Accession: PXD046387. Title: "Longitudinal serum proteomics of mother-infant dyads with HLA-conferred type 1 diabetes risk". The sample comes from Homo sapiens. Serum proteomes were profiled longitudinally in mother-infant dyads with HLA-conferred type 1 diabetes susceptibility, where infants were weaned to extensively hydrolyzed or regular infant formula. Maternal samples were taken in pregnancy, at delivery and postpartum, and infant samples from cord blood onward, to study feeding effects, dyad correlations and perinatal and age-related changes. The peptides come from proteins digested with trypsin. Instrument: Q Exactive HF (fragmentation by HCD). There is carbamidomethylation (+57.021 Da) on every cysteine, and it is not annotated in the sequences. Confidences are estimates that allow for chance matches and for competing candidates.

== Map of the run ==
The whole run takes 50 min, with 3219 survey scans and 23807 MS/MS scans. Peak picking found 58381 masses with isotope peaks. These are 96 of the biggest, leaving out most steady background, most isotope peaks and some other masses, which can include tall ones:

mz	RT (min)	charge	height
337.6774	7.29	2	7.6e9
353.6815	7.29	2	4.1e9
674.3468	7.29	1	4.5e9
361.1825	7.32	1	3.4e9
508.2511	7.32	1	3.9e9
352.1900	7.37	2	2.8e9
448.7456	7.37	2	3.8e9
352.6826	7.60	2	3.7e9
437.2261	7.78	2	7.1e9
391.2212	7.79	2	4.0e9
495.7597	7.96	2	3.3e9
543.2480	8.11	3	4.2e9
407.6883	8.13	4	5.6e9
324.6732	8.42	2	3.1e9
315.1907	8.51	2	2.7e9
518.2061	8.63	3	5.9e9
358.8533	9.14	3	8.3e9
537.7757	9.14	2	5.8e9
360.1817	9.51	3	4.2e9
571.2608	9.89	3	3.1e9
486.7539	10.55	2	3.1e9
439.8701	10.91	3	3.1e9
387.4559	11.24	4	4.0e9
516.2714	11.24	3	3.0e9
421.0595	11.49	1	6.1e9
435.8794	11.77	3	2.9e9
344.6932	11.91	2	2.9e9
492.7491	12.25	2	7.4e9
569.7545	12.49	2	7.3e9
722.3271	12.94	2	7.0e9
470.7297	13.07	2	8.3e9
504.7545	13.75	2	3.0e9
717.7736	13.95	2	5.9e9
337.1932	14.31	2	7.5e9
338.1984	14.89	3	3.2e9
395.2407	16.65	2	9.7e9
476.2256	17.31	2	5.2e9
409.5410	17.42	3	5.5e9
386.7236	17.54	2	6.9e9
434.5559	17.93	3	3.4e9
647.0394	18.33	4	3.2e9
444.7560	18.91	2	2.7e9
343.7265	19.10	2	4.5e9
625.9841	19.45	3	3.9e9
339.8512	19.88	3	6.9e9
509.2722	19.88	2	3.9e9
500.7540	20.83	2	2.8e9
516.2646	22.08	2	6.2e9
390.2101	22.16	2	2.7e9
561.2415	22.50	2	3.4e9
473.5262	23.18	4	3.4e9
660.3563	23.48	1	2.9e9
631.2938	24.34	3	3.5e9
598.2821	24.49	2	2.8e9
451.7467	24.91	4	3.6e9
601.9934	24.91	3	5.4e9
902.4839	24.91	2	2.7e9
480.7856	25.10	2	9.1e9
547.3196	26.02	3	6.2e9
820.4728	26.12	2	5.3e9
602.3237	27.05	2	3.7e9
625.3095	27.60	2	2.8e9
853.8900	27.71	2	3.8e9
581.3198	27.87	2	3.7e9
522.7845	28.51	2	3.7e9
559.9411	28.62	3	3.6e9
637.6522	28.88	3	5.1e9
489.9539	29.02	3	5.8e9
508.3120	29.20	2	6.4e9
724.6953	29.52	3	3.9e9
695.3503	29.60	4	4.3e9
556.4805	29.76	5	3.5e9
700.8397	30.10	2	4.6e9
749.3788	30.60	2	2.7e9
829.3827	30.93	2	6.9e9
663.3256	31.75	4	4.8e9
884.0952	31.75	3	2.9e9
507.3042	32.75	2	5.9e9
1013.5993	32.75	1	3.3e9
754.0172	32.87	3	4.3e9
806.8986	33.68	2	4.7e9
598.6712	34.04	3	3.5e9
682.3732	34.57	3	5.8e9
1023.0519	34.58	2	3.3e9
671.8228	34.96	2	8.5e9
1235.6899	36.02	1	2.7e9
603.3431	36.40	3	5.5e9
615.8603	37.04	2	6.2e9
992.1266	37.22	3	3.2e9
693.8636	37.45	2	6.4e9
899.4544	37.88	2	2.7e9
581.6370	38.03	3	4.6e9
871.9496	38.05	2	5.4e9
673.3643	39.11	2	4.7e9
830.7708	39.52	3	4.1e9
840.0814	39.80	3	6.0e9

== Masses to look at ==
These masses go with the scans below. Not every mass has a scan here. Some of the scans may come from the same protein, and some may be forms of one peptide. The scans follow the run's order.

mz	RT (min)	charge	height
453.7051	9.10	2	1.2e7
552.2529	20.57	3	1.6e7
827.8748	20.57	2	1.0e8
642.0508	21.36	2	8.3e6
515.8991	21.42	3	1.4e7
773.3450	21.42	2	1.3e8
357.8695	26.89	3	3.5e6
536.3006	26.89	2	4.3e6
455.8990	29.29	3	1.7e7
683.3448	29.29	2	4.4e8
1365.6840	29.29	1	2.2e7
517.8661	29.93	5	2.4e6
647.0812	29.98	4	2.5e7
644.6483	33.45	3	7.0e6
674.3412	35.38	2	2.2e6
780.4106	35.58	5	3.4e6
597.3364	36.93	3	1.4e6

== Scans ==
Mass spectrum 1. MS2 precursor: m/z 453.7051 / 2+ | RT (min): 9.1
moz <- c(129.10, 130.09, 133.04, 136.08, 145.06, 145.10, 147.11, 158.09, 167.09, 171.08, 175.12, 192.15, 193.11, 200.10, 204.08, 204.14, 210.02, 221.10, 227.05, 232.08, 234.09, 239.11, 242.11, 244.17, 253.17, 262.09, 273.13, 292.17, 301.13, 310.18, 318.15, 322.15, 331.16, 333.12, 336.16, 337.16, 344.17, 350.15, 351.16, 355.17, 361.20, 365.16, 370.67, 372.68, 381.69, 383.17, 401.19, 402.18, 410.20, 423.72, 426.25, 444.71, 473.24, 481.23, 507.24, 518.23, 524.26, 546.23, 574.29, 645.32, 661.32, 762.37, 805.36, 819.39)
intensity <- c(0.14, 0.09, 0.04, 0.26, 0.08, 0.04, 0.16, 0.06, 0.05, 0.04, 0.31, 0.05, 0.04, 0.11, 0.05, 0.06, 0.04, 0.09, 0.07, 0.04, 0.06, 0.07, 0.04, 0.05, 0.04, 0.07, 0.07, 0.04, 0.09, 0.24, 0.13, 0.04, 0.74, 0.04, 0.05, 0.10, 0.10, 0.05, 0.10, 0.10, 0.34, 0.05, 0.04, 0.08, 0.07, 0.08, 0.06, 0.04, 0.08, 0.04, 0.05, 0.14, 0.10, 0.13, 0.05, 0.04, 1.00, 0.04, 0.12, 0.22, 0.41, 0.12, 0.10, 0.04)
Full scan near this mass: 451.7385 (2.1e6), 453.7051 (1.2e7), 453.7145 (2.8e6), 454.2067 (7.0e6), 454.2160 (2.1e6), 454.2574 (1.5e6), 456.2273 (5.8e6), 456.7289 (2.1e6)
Peak assignments:
  147.11 y1
  310.18 y2
  473.24 y3
  574.29 y4
  645.32 y5
  805.36 y6
  262.09 b2
  333.12 b3
  129.10 y1-H2O
  130.09 y1-NH3
  292.17 y2-H2O
  133.04 imm C(cam)
  136.08 imm Y
Sequence: TCATYYK [99%]
From: Complement factor H (CFH, P08603)

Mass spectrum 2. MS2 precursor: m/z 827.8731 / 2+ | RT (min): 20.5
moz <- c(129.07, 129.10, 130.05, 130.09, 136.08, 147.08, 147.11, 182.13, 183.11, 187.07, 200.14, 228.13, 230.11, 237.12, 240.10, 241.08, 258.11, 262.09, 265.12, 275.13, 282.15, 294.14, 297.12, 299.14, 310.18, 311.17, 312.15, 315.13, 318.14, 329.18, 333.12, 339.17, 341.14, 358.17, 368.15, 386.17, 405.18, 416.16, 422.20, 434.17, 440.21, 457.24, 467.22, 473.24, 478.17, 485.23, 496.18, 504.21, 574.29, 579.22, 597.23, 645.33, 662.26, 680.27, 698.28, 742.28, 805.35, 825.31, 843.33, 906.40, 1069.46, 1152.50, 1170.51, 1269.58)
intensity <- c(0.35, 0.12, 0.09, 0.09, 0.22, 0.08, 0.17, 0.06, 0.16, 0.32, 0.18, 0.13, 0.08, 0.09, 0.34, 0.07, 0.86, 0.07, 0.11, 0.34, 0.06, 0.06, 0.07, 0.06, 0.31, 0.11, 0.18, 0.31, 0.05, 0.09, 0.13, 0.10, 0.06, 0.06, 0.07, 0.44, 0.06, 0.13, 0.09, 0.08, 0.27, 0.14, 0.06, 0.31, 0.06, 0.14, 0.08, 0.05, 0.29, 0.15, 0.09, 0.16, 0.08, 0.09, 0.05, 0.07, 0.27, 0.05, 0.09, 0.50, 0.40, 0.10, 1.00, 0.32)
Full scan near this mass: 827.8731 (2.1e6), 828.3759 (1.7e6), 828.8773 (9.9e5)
Compared with scan 1, the neutral mass is about 748.34 Da heavier. Shared peaks include scan 1's y1, y2, y3, y4, y5 and y6.
Peak assignments:
  147.11 y1
  310.18 y2
  473.24 y3
  574.29 y4
  645.33 y5
  805.35 y6
  906.40 y7
  1069.46 y8
  1170.51 y9
  1269.58 y10
  129.07 b2
  258.11 b3
  386.17 b4
  485.23 b5
  129.10 y1-H2O
  130.09 y1-NH3
  1152.50 y9-H2O
  240.10 b3-H2O
  368.15 b4-H2O
  467.22 b5-H2O
  230.11 a3
  358.17 a4
  457.24 a5
  187.07 int(GE)
  200.14 int(QV-CO)
  228.13 int(QV)
  237.12 int(TY-CO)
  262.09 int(TC)
  265.12 int(TY)
  297.12 int(GEQ-H2O)
  311.17 int(QVT-H2O)
  315.13 int(GEQ)
  329.18 int(QVT)
  333.12 int(TCA)
  434.17 int(TCAT)
  496.18 int(YTCA)
  136.08 imm Y
Sequence: AGEQVTYTCATYYK [99%]
From: Complement factor H (CFH, P08603)

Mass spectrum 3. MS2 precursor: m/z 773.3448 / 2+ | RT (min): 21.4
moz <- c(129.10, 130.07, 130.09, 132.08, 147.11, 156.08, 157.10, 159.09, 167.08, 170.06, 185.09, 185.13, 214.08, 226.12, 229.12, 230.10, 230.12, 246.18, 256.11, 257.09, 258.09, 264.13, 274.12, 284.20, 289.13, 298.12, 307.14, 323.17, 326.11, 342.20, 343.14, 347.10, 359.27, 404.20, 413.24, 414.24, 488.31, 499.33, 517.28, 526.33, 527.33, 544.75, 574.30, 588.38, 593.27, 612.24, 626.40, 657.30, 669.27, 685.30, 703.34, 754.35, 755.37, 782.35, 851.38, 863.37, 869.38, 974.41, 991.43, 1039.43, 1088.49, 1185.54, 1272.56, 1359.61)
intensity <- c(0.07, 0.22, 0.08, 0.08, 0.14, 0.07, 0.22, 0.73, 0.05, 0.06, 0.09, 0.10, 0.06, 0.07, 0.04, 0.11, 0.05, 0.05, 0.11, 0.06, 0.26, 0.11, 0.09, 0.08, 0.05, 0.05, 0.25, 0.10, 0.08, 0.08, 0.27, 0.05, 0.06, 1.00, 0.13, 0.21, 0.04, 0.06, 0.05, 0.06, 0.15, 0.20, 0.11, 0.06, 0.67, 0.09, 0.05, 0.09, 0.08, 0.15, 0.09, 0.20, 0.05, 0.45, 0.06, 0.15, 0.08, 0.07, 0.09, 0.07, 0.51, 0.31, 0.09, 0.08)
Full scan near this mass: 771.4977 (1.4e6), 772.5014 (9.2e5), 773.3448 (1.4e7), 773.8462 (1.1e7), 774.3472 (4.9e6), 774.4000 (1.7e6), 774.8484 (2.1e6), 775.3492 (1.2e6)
Peak assignments:
  147.11 y1
  307.14 y2
  404.20 y3
  517.28 y4
  574.30 y5
  703.34 y6
  863.37 y7
  991.43 y8
  1088.49 y9
  544.75 y9(2+)
  1185.54 y10
  593.27 y10(2+)
  1272.56 y11
  1359.61 y12
  274.12 b2
  129.10 y1-H2O
  130.09 y1-NH3
  289.13 y2-H2O
  974.41 y8-NH3
  256.11 b2-H2O
  343.14 b3-H2O
  157.10 int(SP-CO)
  167.08 int(SP-H2O)
  185.09 int(SP)
  226.12 int(PQ)
  230.10 int(PC-CO)
  258.09 int(PC)
  323.17 int(PPQ)
  347.10 int(CEG)
  612.24 int(PPQCE)
  669.27 int(PPQCEG)
  685.30 int(PQCEGL)
  159.09 imm W
Sequence: WSSPPQCEGLPCK [99%]
From: Complement factor H (CFH, P08603)

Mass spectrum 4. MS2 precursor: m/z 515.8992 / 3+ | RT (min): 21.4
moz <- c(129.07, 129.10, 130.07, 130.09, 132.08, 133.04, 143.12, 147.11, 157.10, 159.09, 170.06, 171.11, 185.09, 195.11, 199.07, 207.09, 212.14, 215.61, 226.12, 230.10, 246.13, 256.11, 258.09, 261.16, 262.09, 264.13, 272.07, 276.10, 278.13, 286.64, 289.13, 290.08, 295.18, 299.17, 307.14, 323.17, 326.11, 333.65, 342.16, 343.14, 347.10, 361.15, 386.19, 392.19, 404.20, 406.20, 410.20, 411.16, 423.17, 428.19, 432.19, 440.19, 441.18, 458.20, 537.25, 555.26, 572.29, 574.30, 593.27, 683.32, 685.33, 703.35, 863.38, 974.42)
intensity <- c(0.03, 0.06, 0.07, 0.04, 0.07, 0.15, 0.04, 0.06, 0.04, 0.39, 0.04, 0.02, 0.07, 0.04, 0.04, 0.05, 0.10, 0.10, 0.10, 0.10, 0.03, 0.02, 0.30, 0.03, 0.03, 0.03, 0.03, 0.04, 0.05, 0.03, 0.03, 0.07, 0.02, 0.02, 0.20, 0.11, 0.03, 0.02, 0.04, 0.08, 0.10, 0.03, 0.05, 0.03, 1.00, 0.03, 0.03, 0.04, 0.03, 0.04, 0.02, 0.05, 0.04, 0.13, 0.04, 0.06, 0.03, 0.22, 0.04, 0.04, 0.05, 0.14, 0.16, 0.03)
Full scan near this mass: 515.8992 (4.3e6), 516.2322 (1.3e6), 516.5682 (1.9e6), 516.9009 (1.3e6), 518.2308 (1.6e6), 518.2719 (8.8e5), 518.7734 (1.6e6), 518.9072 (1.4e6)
Same neutral mass as scan 3, at another charge and at about the same time. Recurring here: that scan's y1, y2, y3, y5, y6, y7 and y10(2+).
Peak assignments:
  147.11 y1
  307.14 y2
  404.20 y3
  574.30 y5
  703.35 y6
  863.38 y7
  432.19 y7(2+)
  593.27 y10(2+)
  361.15 b3
  458.20 b4
  555.26 b5
  683.32 b6
  129.10 y1-H2O
  130.09 y1-NH3
  289.13 y2-H2O
  386.19 y3-H2O
  685.33 y6-H2O
  974.42 y8-NH3
  256.11 b2-H2O
  343.14 b3-H2O
  440.19 b4-H2O
  537.25 b5-H2O
  246.13 a2
  143.12 int(GL-CO)
  157.10 int(SP-CO)
  171.11 int(GL)
  185.09 int(SP)
  195.11 int(PP)
  226.12 int(PQ)
  230.10 int(PC-CO)
  258.09 int(PC)
  262.09 int(CE-CO)
  272.07 int(CE-H2O)
  290.08 int(CE)
  323.17 int(PPQ)
  347.10 int(CEG)
  410.20 int(SPPQ)
  133.04 imm C(cam)
  159.09 imm W
Sequence: WSSPPQCEGLPCK [99%]
From: Complement factor H (CFH, P08603)

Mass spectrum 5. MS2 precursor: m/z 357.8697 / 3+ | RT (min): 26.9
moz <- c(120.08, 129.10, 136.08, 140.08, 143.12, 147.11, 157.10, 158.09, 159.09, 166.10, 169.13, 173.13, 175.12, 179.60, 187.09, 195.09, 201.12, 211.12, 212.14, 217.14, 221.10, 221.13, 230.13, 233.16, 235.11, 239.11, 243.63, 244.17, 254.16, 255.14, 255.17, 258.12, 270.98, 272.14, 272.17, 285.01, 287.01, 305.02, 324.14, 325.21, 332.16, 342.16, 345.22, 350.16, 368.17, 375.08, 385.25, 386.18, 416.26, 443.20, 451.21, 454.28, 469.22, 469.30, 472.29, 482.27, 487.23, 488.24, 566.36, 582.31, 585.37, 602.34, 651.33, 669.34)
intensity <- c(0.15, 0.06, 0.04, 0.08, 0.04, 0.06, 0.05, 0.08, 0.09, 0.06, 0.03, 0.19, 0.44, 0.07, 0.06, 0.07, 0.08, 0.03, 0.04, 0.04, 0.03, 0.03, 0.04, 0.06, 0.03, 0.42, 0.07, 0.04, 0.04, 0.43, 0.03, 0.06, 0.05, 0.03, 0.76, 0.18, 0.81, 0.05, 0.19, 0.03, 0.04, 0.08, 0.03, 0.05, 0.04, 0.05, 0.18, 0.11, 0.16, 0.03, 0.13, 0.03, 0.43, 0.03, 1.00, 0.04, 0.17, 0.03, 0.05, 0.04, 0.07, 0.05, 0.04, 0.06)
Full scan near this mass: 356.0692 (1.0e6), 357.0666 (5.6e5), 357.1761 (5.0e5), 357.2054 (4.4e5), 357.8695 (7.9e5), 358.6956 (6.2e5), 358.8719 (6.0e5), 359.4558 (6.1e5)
Peak assignments:
  175.12 y1
  272.17 y2
  385.25 y3
  472.29 y4
  585.37 y5
  239.11 b2
  386.18 b3
  487.23 b4
  158.09 y1-NH3
  254.16 y2-H2O
  255.14 y2-NH3
  454.28 y4-H2O
  221.10 b2-H2O
  368.17 b3-H2O
  469.22 b4-H2O
  235.11 b4-H2O(2+)
  582.31 b5-H2O
  669.34 b6-H2O
  211.12 a2
  173.13 int(LS-CO)
  201.12 int(LS)
  120.08 imm F
Sequence: HTFTLSLPR [99%]
From: Macrophage colony-stimulating factor 1 receptor (CSF1R, P07333)

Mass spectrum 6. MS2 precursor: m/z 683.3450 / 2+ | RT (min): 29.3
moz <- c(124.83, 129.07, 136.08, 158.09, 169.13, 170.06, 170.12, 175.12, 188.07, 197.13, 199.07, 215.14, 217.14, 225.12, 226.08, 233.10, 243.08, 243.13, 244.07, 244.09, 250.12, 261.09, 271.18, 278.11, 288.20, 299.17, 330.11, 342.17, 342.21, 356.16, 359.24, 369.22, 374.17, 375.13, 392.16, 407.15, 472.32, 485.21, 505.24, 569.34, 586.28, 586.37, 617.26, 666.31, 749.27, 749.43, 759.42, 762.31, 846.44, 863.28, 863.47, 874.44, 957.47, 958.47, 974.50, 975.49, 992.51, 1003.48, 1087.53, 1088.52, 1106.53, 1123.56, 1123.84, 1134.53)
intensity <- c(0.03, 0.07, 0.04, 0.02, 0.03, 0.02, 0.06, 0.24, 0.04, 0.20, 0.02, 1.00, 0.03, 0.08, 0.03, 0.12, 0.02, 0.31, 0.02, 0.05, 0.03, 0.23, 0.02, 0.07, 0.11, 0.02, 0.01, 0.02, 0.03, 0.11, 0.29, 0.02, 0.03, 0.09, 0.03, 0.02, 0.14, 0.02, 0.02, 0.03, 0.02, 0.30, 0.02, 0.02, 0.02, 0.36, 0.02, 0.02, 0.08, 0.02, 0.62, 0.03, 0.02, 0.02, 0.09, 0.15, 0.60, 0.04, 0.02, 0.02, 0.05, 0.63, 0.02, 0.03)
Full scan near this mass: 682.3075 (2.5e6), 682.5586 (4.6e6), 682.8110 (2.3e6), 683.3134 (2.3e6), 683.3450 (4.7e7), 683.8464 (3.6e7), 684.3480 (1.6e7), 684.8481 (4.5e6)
Peak assignments:
  175.12 y1
  288.20 y2
  359.24 y3
  472.32 y4
  586.37 y5
  749.43 y6
  863.47 y7
  992.51 y8
  1123.56 y9
  243.13 b2
  374.17 b3
  617.26 b5
  158.09 y1-NH3
  271.18 y2-NH3
  342.21 y3-NH3
  569.34 y5-NH3
  846.44 y7-NH3
  974.50 y8-H2O
  975.49 y8-NH3
  1106.53 y9-NH3
  225.12 b2-H2O
  356.16 b3-H2O
  485.21 b4-H2O
  762.31 b6-H2O
  215.14 a2
  226.08 int(EN-H2O)
  233.10 int(ME-CO)
  243.08 int(ME-H2O)
  244.09 int(EN)
  250.12 int(NY-CO)
  261.09 int(ME)
  278.11 int(NY)
  299.17 int(NIA)
  375.13 int(MEN)
  392.16 int(NYN)
  407.15 int(ENY)
  505.24 int(NYNI)
  136.08 imm Y
Sequence: EIMENYNIALR [99%]
From: Complement factor H (CFH, P08603) (or a close relative)

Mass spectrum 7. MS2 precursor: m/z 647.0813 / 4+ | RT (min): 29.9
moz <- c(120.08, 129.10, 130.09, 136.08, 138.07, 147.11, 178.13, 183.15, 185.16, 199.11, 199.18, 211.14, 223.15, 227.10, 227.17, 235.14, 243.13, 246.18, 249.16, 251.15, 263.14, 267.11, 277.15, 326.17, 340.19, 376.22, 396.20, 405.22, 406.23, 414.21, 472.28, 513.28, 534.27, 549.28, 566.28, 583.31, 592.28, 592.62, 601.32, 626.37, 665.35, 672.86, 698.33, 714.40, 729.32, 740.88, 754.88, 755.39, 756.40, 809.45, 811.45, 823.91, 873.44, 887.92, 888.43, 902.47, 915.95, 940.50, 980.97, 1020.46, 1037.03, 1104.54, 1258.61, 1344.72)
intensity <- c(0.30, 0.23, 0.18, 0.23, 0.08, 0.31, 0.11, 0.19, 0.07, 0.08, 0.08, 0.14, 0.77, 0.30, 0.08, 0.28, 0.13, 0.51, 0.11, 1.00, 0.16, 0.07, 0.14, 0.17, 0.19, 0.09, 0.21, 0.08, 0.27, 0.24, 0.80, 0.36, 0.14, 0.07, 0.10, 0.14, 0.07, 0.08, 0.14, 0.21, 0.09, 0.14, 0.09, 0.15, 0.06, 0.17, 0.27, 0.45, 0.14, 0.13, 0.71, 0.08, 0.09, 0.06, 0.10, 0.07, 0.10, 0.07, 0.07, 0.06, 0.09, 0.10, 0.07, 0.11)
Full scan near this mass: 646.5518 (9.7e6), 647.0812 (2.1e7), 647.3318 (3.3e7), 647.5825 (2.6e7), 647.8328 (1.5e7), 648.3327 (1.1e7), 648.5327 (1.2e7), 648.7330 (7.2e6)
Peak assignments:
  147.11 y1
  246.18 y2
  472.28 y4
  601.32 y5
  714.40 y6
  811.45 y7
  406.23 y7(2+)
  940.50 y8
  1344.72 y12
  672.86 y12(2+)
  915.95 y16(2+)
  251.15 b2
  414.21 b3
  513.28 b4
  626.37 b5
  902.47 b7
  1104.54 b9
  698.33 b12(2+)
  754.88 b13(2+)
  549.28 b14(3+)
  887.92 b15(2+)
  129.10 y1-H2O
  130.09 y1-NH3
  583.31 y5-H2O
  396.20 b3-H2O
  223.15 a2
  183.15 int(PL-CO)
  199.11 int(EP-CO)
  211.14 int(PL)
  227.10 int(EP)
  235.14 int(YV-CO)
  243.13 int(LE)
  249.16 int(LY-CO)
  263.14 int(YV)
  267.11 int(HE)
  277.15 int(LY)
  326.17 int(PEV)
  340.19 int(EPL)
  376.22 int(LYV)
  405.22 int(HPGI)
  534.27 int(PGIHE)
  566.28 int(PLEPE)
  665.35 int(PLEPEV)
  120.08 imm F
  136.08 imm Y
  888.43 b15(2+) isotope
Sequence: HLYVLEFSDHPGIHEPLEPEVK [99%]
From: Carboxypeptidase N catalytic chain (CPN1, P15169)

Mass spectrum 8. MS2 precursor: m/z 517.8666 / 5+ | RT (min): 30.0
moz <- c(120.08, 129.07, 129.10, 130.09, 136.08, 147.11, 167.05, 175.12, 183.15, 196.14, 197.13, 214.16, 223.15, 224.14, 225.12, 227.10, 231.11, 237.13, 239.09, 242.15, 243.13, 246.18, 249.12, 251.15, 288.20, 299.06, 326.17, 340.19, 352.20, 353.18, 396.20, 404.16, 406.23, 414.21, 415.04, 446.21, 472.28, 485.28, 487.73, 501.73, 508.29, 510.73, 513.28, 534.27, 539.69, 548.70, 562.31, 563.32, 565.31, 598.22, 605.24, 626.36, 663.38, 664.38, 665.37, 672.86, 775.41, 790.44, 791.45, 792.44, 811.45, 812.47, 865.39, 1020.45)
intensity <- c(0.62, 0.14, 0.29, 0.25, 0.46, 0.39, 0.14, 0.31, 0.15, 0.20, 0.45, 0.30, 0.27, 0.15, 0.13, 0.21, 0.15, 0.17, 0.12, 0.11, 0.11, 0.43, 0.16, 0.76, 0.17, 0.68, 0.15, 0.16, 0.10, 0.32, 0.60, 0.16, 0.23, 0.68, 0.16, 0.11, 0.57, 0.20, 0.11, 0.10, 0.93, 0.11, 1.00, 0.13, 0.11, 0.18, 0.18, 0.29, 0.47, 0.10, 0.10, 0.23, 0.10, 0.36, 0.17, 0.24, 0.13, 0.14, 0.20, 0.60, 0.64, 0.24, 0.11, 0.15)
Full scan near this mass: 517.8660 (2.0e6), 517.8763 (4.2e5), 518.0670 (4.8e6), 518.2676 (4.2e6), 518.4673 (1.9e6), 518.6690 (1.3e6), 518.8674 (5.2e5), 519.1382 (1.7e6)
The same neutral mass as scan 7, in a different charge state and at about the same time. Shared peaks include that scan's b4, b5, y1, y2, y4, y7, y7(2+) and y12(2+).
Peak assignments:
  147.11 y1
  246.18 y2
  472.28 y4
  811.45 y7
  406.23 y7(2+)
  672.86 y12(2+)
  251.15 b2
  414.21 b3
  513.28 b4
  626.36 b5
  129.10 y1-H2O
  130.09 y1-NH3
  396.20 b3-H2O
  223.15 a2
  485.28 a4
  225.12 int(LE-H2O)
  227.10 int(EP)
  243.13 int(LE)
  326.17 int(PEV)
  340.19 int(EPL)
  534.27 int(PGIHE)
  120.08 imm F
  136.08 imm Y
Sequence: HLYVLEFSDHPGIHEPLEPEVK [90%]
From: Carboxypeptidase N catalytic chain (CPN1, P15169)

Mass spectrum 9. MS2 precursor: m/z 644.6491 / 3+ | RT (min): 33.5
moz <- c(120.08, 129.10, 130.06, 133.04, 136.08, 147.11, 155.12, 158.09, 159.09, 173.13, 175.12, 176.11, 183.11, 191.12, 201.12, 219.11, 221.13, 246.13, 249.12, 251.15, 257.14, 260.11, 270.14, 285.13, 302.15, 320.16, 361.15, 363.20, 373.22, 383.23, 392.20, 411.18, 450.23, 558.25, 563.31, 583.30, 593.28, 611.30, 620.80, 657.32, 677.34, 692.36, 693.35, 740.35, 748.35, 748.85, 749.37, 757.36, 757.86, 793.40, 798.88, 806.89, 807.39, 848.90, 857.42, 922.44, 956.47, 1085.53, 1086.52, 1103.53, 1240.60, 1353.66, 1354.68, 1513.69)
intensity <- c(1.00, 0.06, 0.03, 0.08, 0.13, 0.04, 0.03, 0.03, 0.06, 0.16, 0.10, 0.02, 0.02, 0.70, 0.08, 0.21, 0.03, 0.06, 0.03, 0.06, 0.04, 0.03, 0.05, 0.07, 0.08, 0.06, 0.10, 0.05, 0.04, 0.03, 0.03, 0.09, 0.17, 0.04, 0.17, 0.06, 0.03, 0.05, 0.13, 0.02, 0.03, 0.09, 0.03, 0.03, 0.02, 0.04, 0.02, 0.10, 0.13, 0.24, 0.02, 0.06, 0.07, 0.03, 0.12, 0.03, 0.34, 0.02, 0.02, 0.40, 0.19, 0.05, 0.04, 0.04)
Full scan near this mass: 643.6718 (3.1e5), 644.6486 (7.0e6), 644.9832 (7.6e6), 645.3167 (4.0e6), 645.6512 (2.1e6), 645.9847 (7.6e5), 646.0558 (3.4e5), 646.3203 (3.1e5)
Peak assignments:
  175.12 y1
  363.20 y3
  450.23 y4
  563.31 y5
  692.36 y6
  793.40 y7
  956.47 y8
  1103.53 y9
  677.34 y11(2+)
  1513.69 y12
  757.36 y12(2+)
  806.89 y13(2+)
  857.42 y14(2+)
  219.11 b2
  320.16 b3
  1240.60 b10
  620.80 b10(2+)
  158.09 y1-NH3
  1085.53 y9-H2O
  1086.52 y9-NH3
  748.35 y12-H2O(2+)
  748.85 y12-NH3(2+)
  848.90 y14-NH3(2+)
  922.44 y15-NH3(2+)
  302.15 b3-H2O
  191.12 a2
  173.13 int(TV-CO)
  183.11 int(TV-H2O)
  201.12 int(TV)
  221.13 int(FT-CO)
  249.12 int(FT)
  251.15 int(LH)
  257.14 int(HF-CO)
  260.11 int(VC)
  285.13 int(HF)
  361.15 int(TVC)
  411.18 int(CLH)
  558.25 int(CLHF)
  120.08 imm F
  133.04 imm C(cam)
  136.08 imm Y
  757.86 y12(2+) isotope
  807.39 y13(2+) isotope
Sequence: AFTVCLHFYTELSSTR [99%]
From: C-reactive protein (CRP, P02741)

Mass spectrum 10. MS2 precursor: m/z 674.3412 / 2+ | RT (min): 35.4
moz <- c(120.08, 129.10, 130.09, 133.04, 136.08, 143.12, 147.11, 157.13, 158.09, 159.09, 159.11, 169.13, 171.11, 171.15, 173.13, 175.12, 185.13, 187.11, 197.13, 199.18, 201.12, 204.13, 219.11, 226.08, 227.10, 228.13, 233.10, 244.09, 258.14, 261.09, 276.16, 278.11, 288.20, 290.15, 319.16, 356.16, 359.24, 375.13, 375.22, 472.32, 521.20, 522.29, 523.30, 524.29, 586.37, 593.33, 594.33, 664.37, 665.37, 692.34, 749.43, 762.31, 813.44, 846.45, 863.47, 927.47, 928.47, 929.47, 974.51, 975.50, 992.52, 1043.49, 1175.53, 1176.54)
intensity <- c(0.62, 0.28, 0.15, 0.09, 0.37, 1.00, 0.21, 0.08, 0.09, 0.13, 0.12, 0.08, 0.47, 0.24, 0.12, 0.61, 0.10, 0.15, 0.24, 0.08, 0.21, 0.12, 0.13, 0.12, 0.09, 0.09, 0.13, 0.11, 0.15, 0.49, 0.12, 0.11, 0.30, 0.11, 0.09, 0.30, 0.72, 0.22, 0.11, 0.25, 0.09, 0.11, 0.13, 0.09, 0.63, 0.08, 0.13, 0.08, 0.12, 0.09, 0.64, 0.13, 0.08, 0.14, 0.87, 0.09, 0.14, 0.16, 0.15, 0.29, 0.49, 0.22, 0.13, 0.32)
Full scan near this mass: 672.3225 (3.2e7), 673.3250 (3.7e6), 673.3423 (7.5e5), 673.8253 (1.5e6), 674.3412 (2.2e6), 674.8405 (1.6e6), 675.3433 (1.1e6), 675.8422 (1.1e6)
Compared with scan 6, the neutral mass is about 18.01 Da lighter. Recurring here: scan 6's y1, y2, y3, y4, y5, y6, y7 and y8. Moved by the same mass: scan 6's b3 to 356.16.
Peak assignments:
  175.12 y1
  288.20 y2
  359.24 y3
  472.32 y4
  586.37 y5
  749.43 y6
  375.22 y6(2+)
  863.47 y7
  992.52 y8
  356.16 b3
  762.31 b6
  158.09 y1-NH3
  846.45 y7-NH3
  974.51 y8-H2O
  975.50 y8-NH3
  197.13 a2
  157.13 int(IA-CO)
  185.13 int(IA)
  226.08 int(EN-H2O)
  228.13 int(NI)
  233.10 int(ME-CO)
  244.09 int(EN)
  261.09 int(ME)
  278.11 int(NY)
  375.13 int(MEN)
  136.08 imm Y
Sequence: (-18.01)-EIMENYNIALR [75%]
From: Complement factor H (CFH, P08603) (or a close relative), if the peptide is right

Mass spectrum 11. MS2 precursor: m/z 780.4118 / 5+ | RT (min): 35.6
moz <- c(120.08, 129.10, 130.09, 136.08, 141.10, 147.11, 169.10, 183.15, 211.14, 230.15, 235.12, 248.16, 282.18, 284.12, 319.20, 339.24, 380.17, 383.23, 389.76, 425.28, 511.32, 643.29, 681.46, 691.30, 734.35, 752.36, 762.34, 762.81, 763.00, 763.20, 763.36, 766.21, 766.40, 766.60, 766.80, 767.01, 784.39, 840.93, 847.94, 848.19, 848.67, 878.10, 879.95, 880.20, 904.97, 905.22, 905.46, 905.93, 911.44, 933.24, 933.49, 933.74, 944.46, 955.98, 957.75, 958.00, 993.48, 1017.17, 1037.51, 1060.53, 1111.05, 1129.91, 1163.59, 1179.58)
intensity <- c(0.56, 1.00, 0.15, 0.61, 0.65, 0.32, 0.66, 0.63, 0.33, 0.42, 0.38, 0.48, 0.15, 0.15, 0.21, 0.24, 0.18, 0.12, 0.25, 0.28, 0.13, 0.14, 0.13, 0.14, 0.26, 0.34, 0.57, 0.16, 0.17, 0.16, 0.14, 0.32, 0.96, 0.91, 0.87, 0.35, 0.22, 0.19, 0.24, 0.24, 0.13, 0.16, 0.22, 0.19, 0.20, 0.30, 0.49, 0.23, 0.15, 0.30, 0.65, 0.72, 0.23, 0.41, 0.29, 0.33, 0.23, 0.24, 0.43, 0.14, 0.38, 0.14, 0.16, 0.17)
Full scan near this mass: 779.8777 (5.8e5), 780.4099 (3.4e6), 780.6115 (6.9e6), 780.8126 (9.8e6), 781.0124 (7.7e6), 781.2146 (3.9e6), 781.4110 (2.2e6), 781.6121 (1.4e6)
Peak assignments:
  147.11 y1
  248.16 y2
  319.20 y3
  784.39 y14(2+)
  840.93 y15(2+)
  905.46 y16(2+)
  955.98 y17(2+)
  1037.51 y18(2+)
  1111.05 y19(2+)
  1179.58 y20(2+)
  944.46 y24(3+)
  993.48 y25(3+)
  1017.17 y26(3+)
  1129.91 y29(3+)
  766.21 y33(5+)
  169.10 b2
  282.18 b3
  383.23 b4
  511.32 b5
  425.28 b8(2+)
  129.10 y1-H2O
  130.09 y1-NH3
  230.15 y2-H2O
  141.10 a2
  339.24 int(KPL)
  120.08 imm F
  136.08 imm Y
  766.40 y33(5+) isotope
  766.60 y33(5+) 2nd isotope
  766.80 y33(5+) 3rd isotope
Sequence: APLTKPLKAFTVCLHFYTELSSTRGYSIFSYATK [99%]
From: C-reactive protein (CRP, P02741)

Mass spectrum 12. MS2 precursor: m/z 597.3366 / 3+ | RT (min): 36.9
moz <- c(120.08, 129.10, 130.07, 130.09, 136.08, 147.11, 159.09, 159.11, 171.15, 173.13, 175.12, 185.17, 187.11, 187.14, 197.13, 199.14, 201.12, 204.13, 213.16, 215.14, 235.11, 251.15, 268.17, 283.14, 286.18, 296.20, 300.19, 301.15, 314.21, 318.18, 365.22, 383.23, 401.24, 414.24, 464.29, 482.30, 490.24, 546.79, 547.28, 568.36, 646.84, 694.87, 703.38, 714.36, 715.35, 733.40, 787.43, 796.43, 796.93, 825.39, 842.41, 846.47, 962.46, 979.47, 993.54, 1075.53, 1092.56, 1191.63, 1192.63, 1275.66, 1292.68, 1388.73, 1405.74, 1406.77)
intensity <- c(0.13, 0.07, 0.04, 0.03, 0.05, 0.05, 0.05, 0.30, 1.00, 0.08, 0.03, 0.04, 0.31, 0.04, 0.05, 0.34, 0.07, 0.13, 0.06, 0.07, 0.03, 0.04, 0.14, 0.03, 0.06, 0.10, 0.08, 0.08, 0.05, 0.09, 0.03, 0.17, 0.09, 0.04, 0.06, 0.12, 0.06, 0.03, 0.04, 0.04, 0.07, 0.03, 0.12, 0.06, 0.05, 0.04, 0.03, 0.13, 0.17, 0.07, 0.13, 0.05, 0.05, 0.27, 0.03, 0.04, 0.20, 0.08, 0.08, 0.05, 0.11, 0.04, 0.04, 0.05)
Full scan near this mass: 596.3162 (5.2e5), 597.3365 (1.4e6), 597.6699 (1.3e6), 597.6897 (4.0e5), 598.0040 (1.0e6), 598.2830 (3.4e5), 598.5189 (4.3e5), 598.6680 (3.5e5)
Peak assignments:
  147.11 y1
  204.13 y2
  318.18 y3
  714.36 y6
  842.41 y7
  979.47 y8
  490.24 y8(2+)
  1092.56 y9
  546.79 y9(2+)
  1191.63 y10
  1292.68 y11
  646.84 y11(2+)
  703.38 y12(2+)
  796.43 y14(2+)
  199.14 b2
  286.18 b3
  129.10 y1-H2O
  130.09 y1-NH3
  187.11 y2-NH3
  301.15 y3-NH3
  414.24 y4-NH3
  825.39 y7-NH3
  962.46 y8-NH3
  1075.53 y9-NH3
  1388.73 y12-NH3
  694.87 y12-NH3(2+)
  787.43 y14-H2O(2+)
  268.17 b3-H2O
  171.15 a2
  173.13 int(TV-CO)
  185.17 int(VL-CO)
  187.14 int(LT-CO)
  197.13 int(LT-H2O)
  201.12 int(TV)
  213.16 int(VL)
  215.14 int(LT)
  251.15 int(LH)
  296.20 int(VLT-H2O)
  300.19 int(SVL)
  314.21 int(VLT)
  401.24 int(SVLT)
  159.09 imm W
  796.93 y14(2+) isotope
  1192.63 y10 isotope
Sequence: VVSVLTVLHQD(-18.01)WLNGK [85%]
From: Immunoglobulin gamma-1 heavy chain (P0DOX5) (or a close relative)

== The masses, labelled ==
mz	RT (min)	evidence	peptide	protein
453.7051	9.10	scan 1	TCATYYK	CFH
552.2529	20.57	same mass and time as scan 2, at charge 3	AGEQVTYTCATYYK	CFH
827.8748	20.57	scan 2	AGEQVTYTCATYYK	CFH
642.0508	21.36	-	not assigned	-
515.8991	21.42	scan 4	WSSPPQCEGLPCK	CFH
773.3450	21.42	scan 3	WSSPPQCEGLPCK	CFH
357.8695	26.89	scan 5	HTFTLSLPR	CSF1R
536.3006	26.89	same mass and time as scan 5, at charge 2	HTFTLSLPR	CSF1R
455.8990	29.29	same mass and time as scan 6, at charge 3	EIMENYNIALR	CFH (or a close relative)
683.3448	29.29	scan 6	EIMENYNIALR	CFH (or a close relative)
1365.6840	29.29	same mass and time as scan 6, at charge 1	EIMENYNIALR	CFH (or a close relative)
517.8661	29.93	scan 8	HLYVLEFSDHPGIHEPLEPEVK	CPN1
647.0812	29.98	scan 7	HLYVLEFSDHPGIHEPLEPEVK	CPN1
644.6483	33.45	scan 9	AFTVCLHFYTELSSTR	CRP
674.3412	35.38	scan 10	(-18.01)-EIMENYNIALR (uncertain)	CFH (or a close relative), if the peptide is right
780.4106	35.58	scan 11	APLTKPLKAFTVCLHFYTELSSTRGYSIFSYATK	CRP
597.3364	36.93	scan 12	VVSVLTVLHQD(-18.01)WLNGK	Immunoglobulin gamma-1 heavy chain (P0DOX5) (or a close relative)

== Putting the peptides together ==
- Scans 1, 2, 3, 4 and 6: 4 peptides of Complement factor H (CFH, P08603). These scans cover residues 920-932, 1010-1023 and 1172-1182 of its 1231 residues. 1 of the peptides could also come from a close relative. Scan 10 may belong here too.
- Scans 9 and 11: 2 peptides of C-reactive protein (CRP, P02741). These scans cover residues 42-75 of its 224 residues.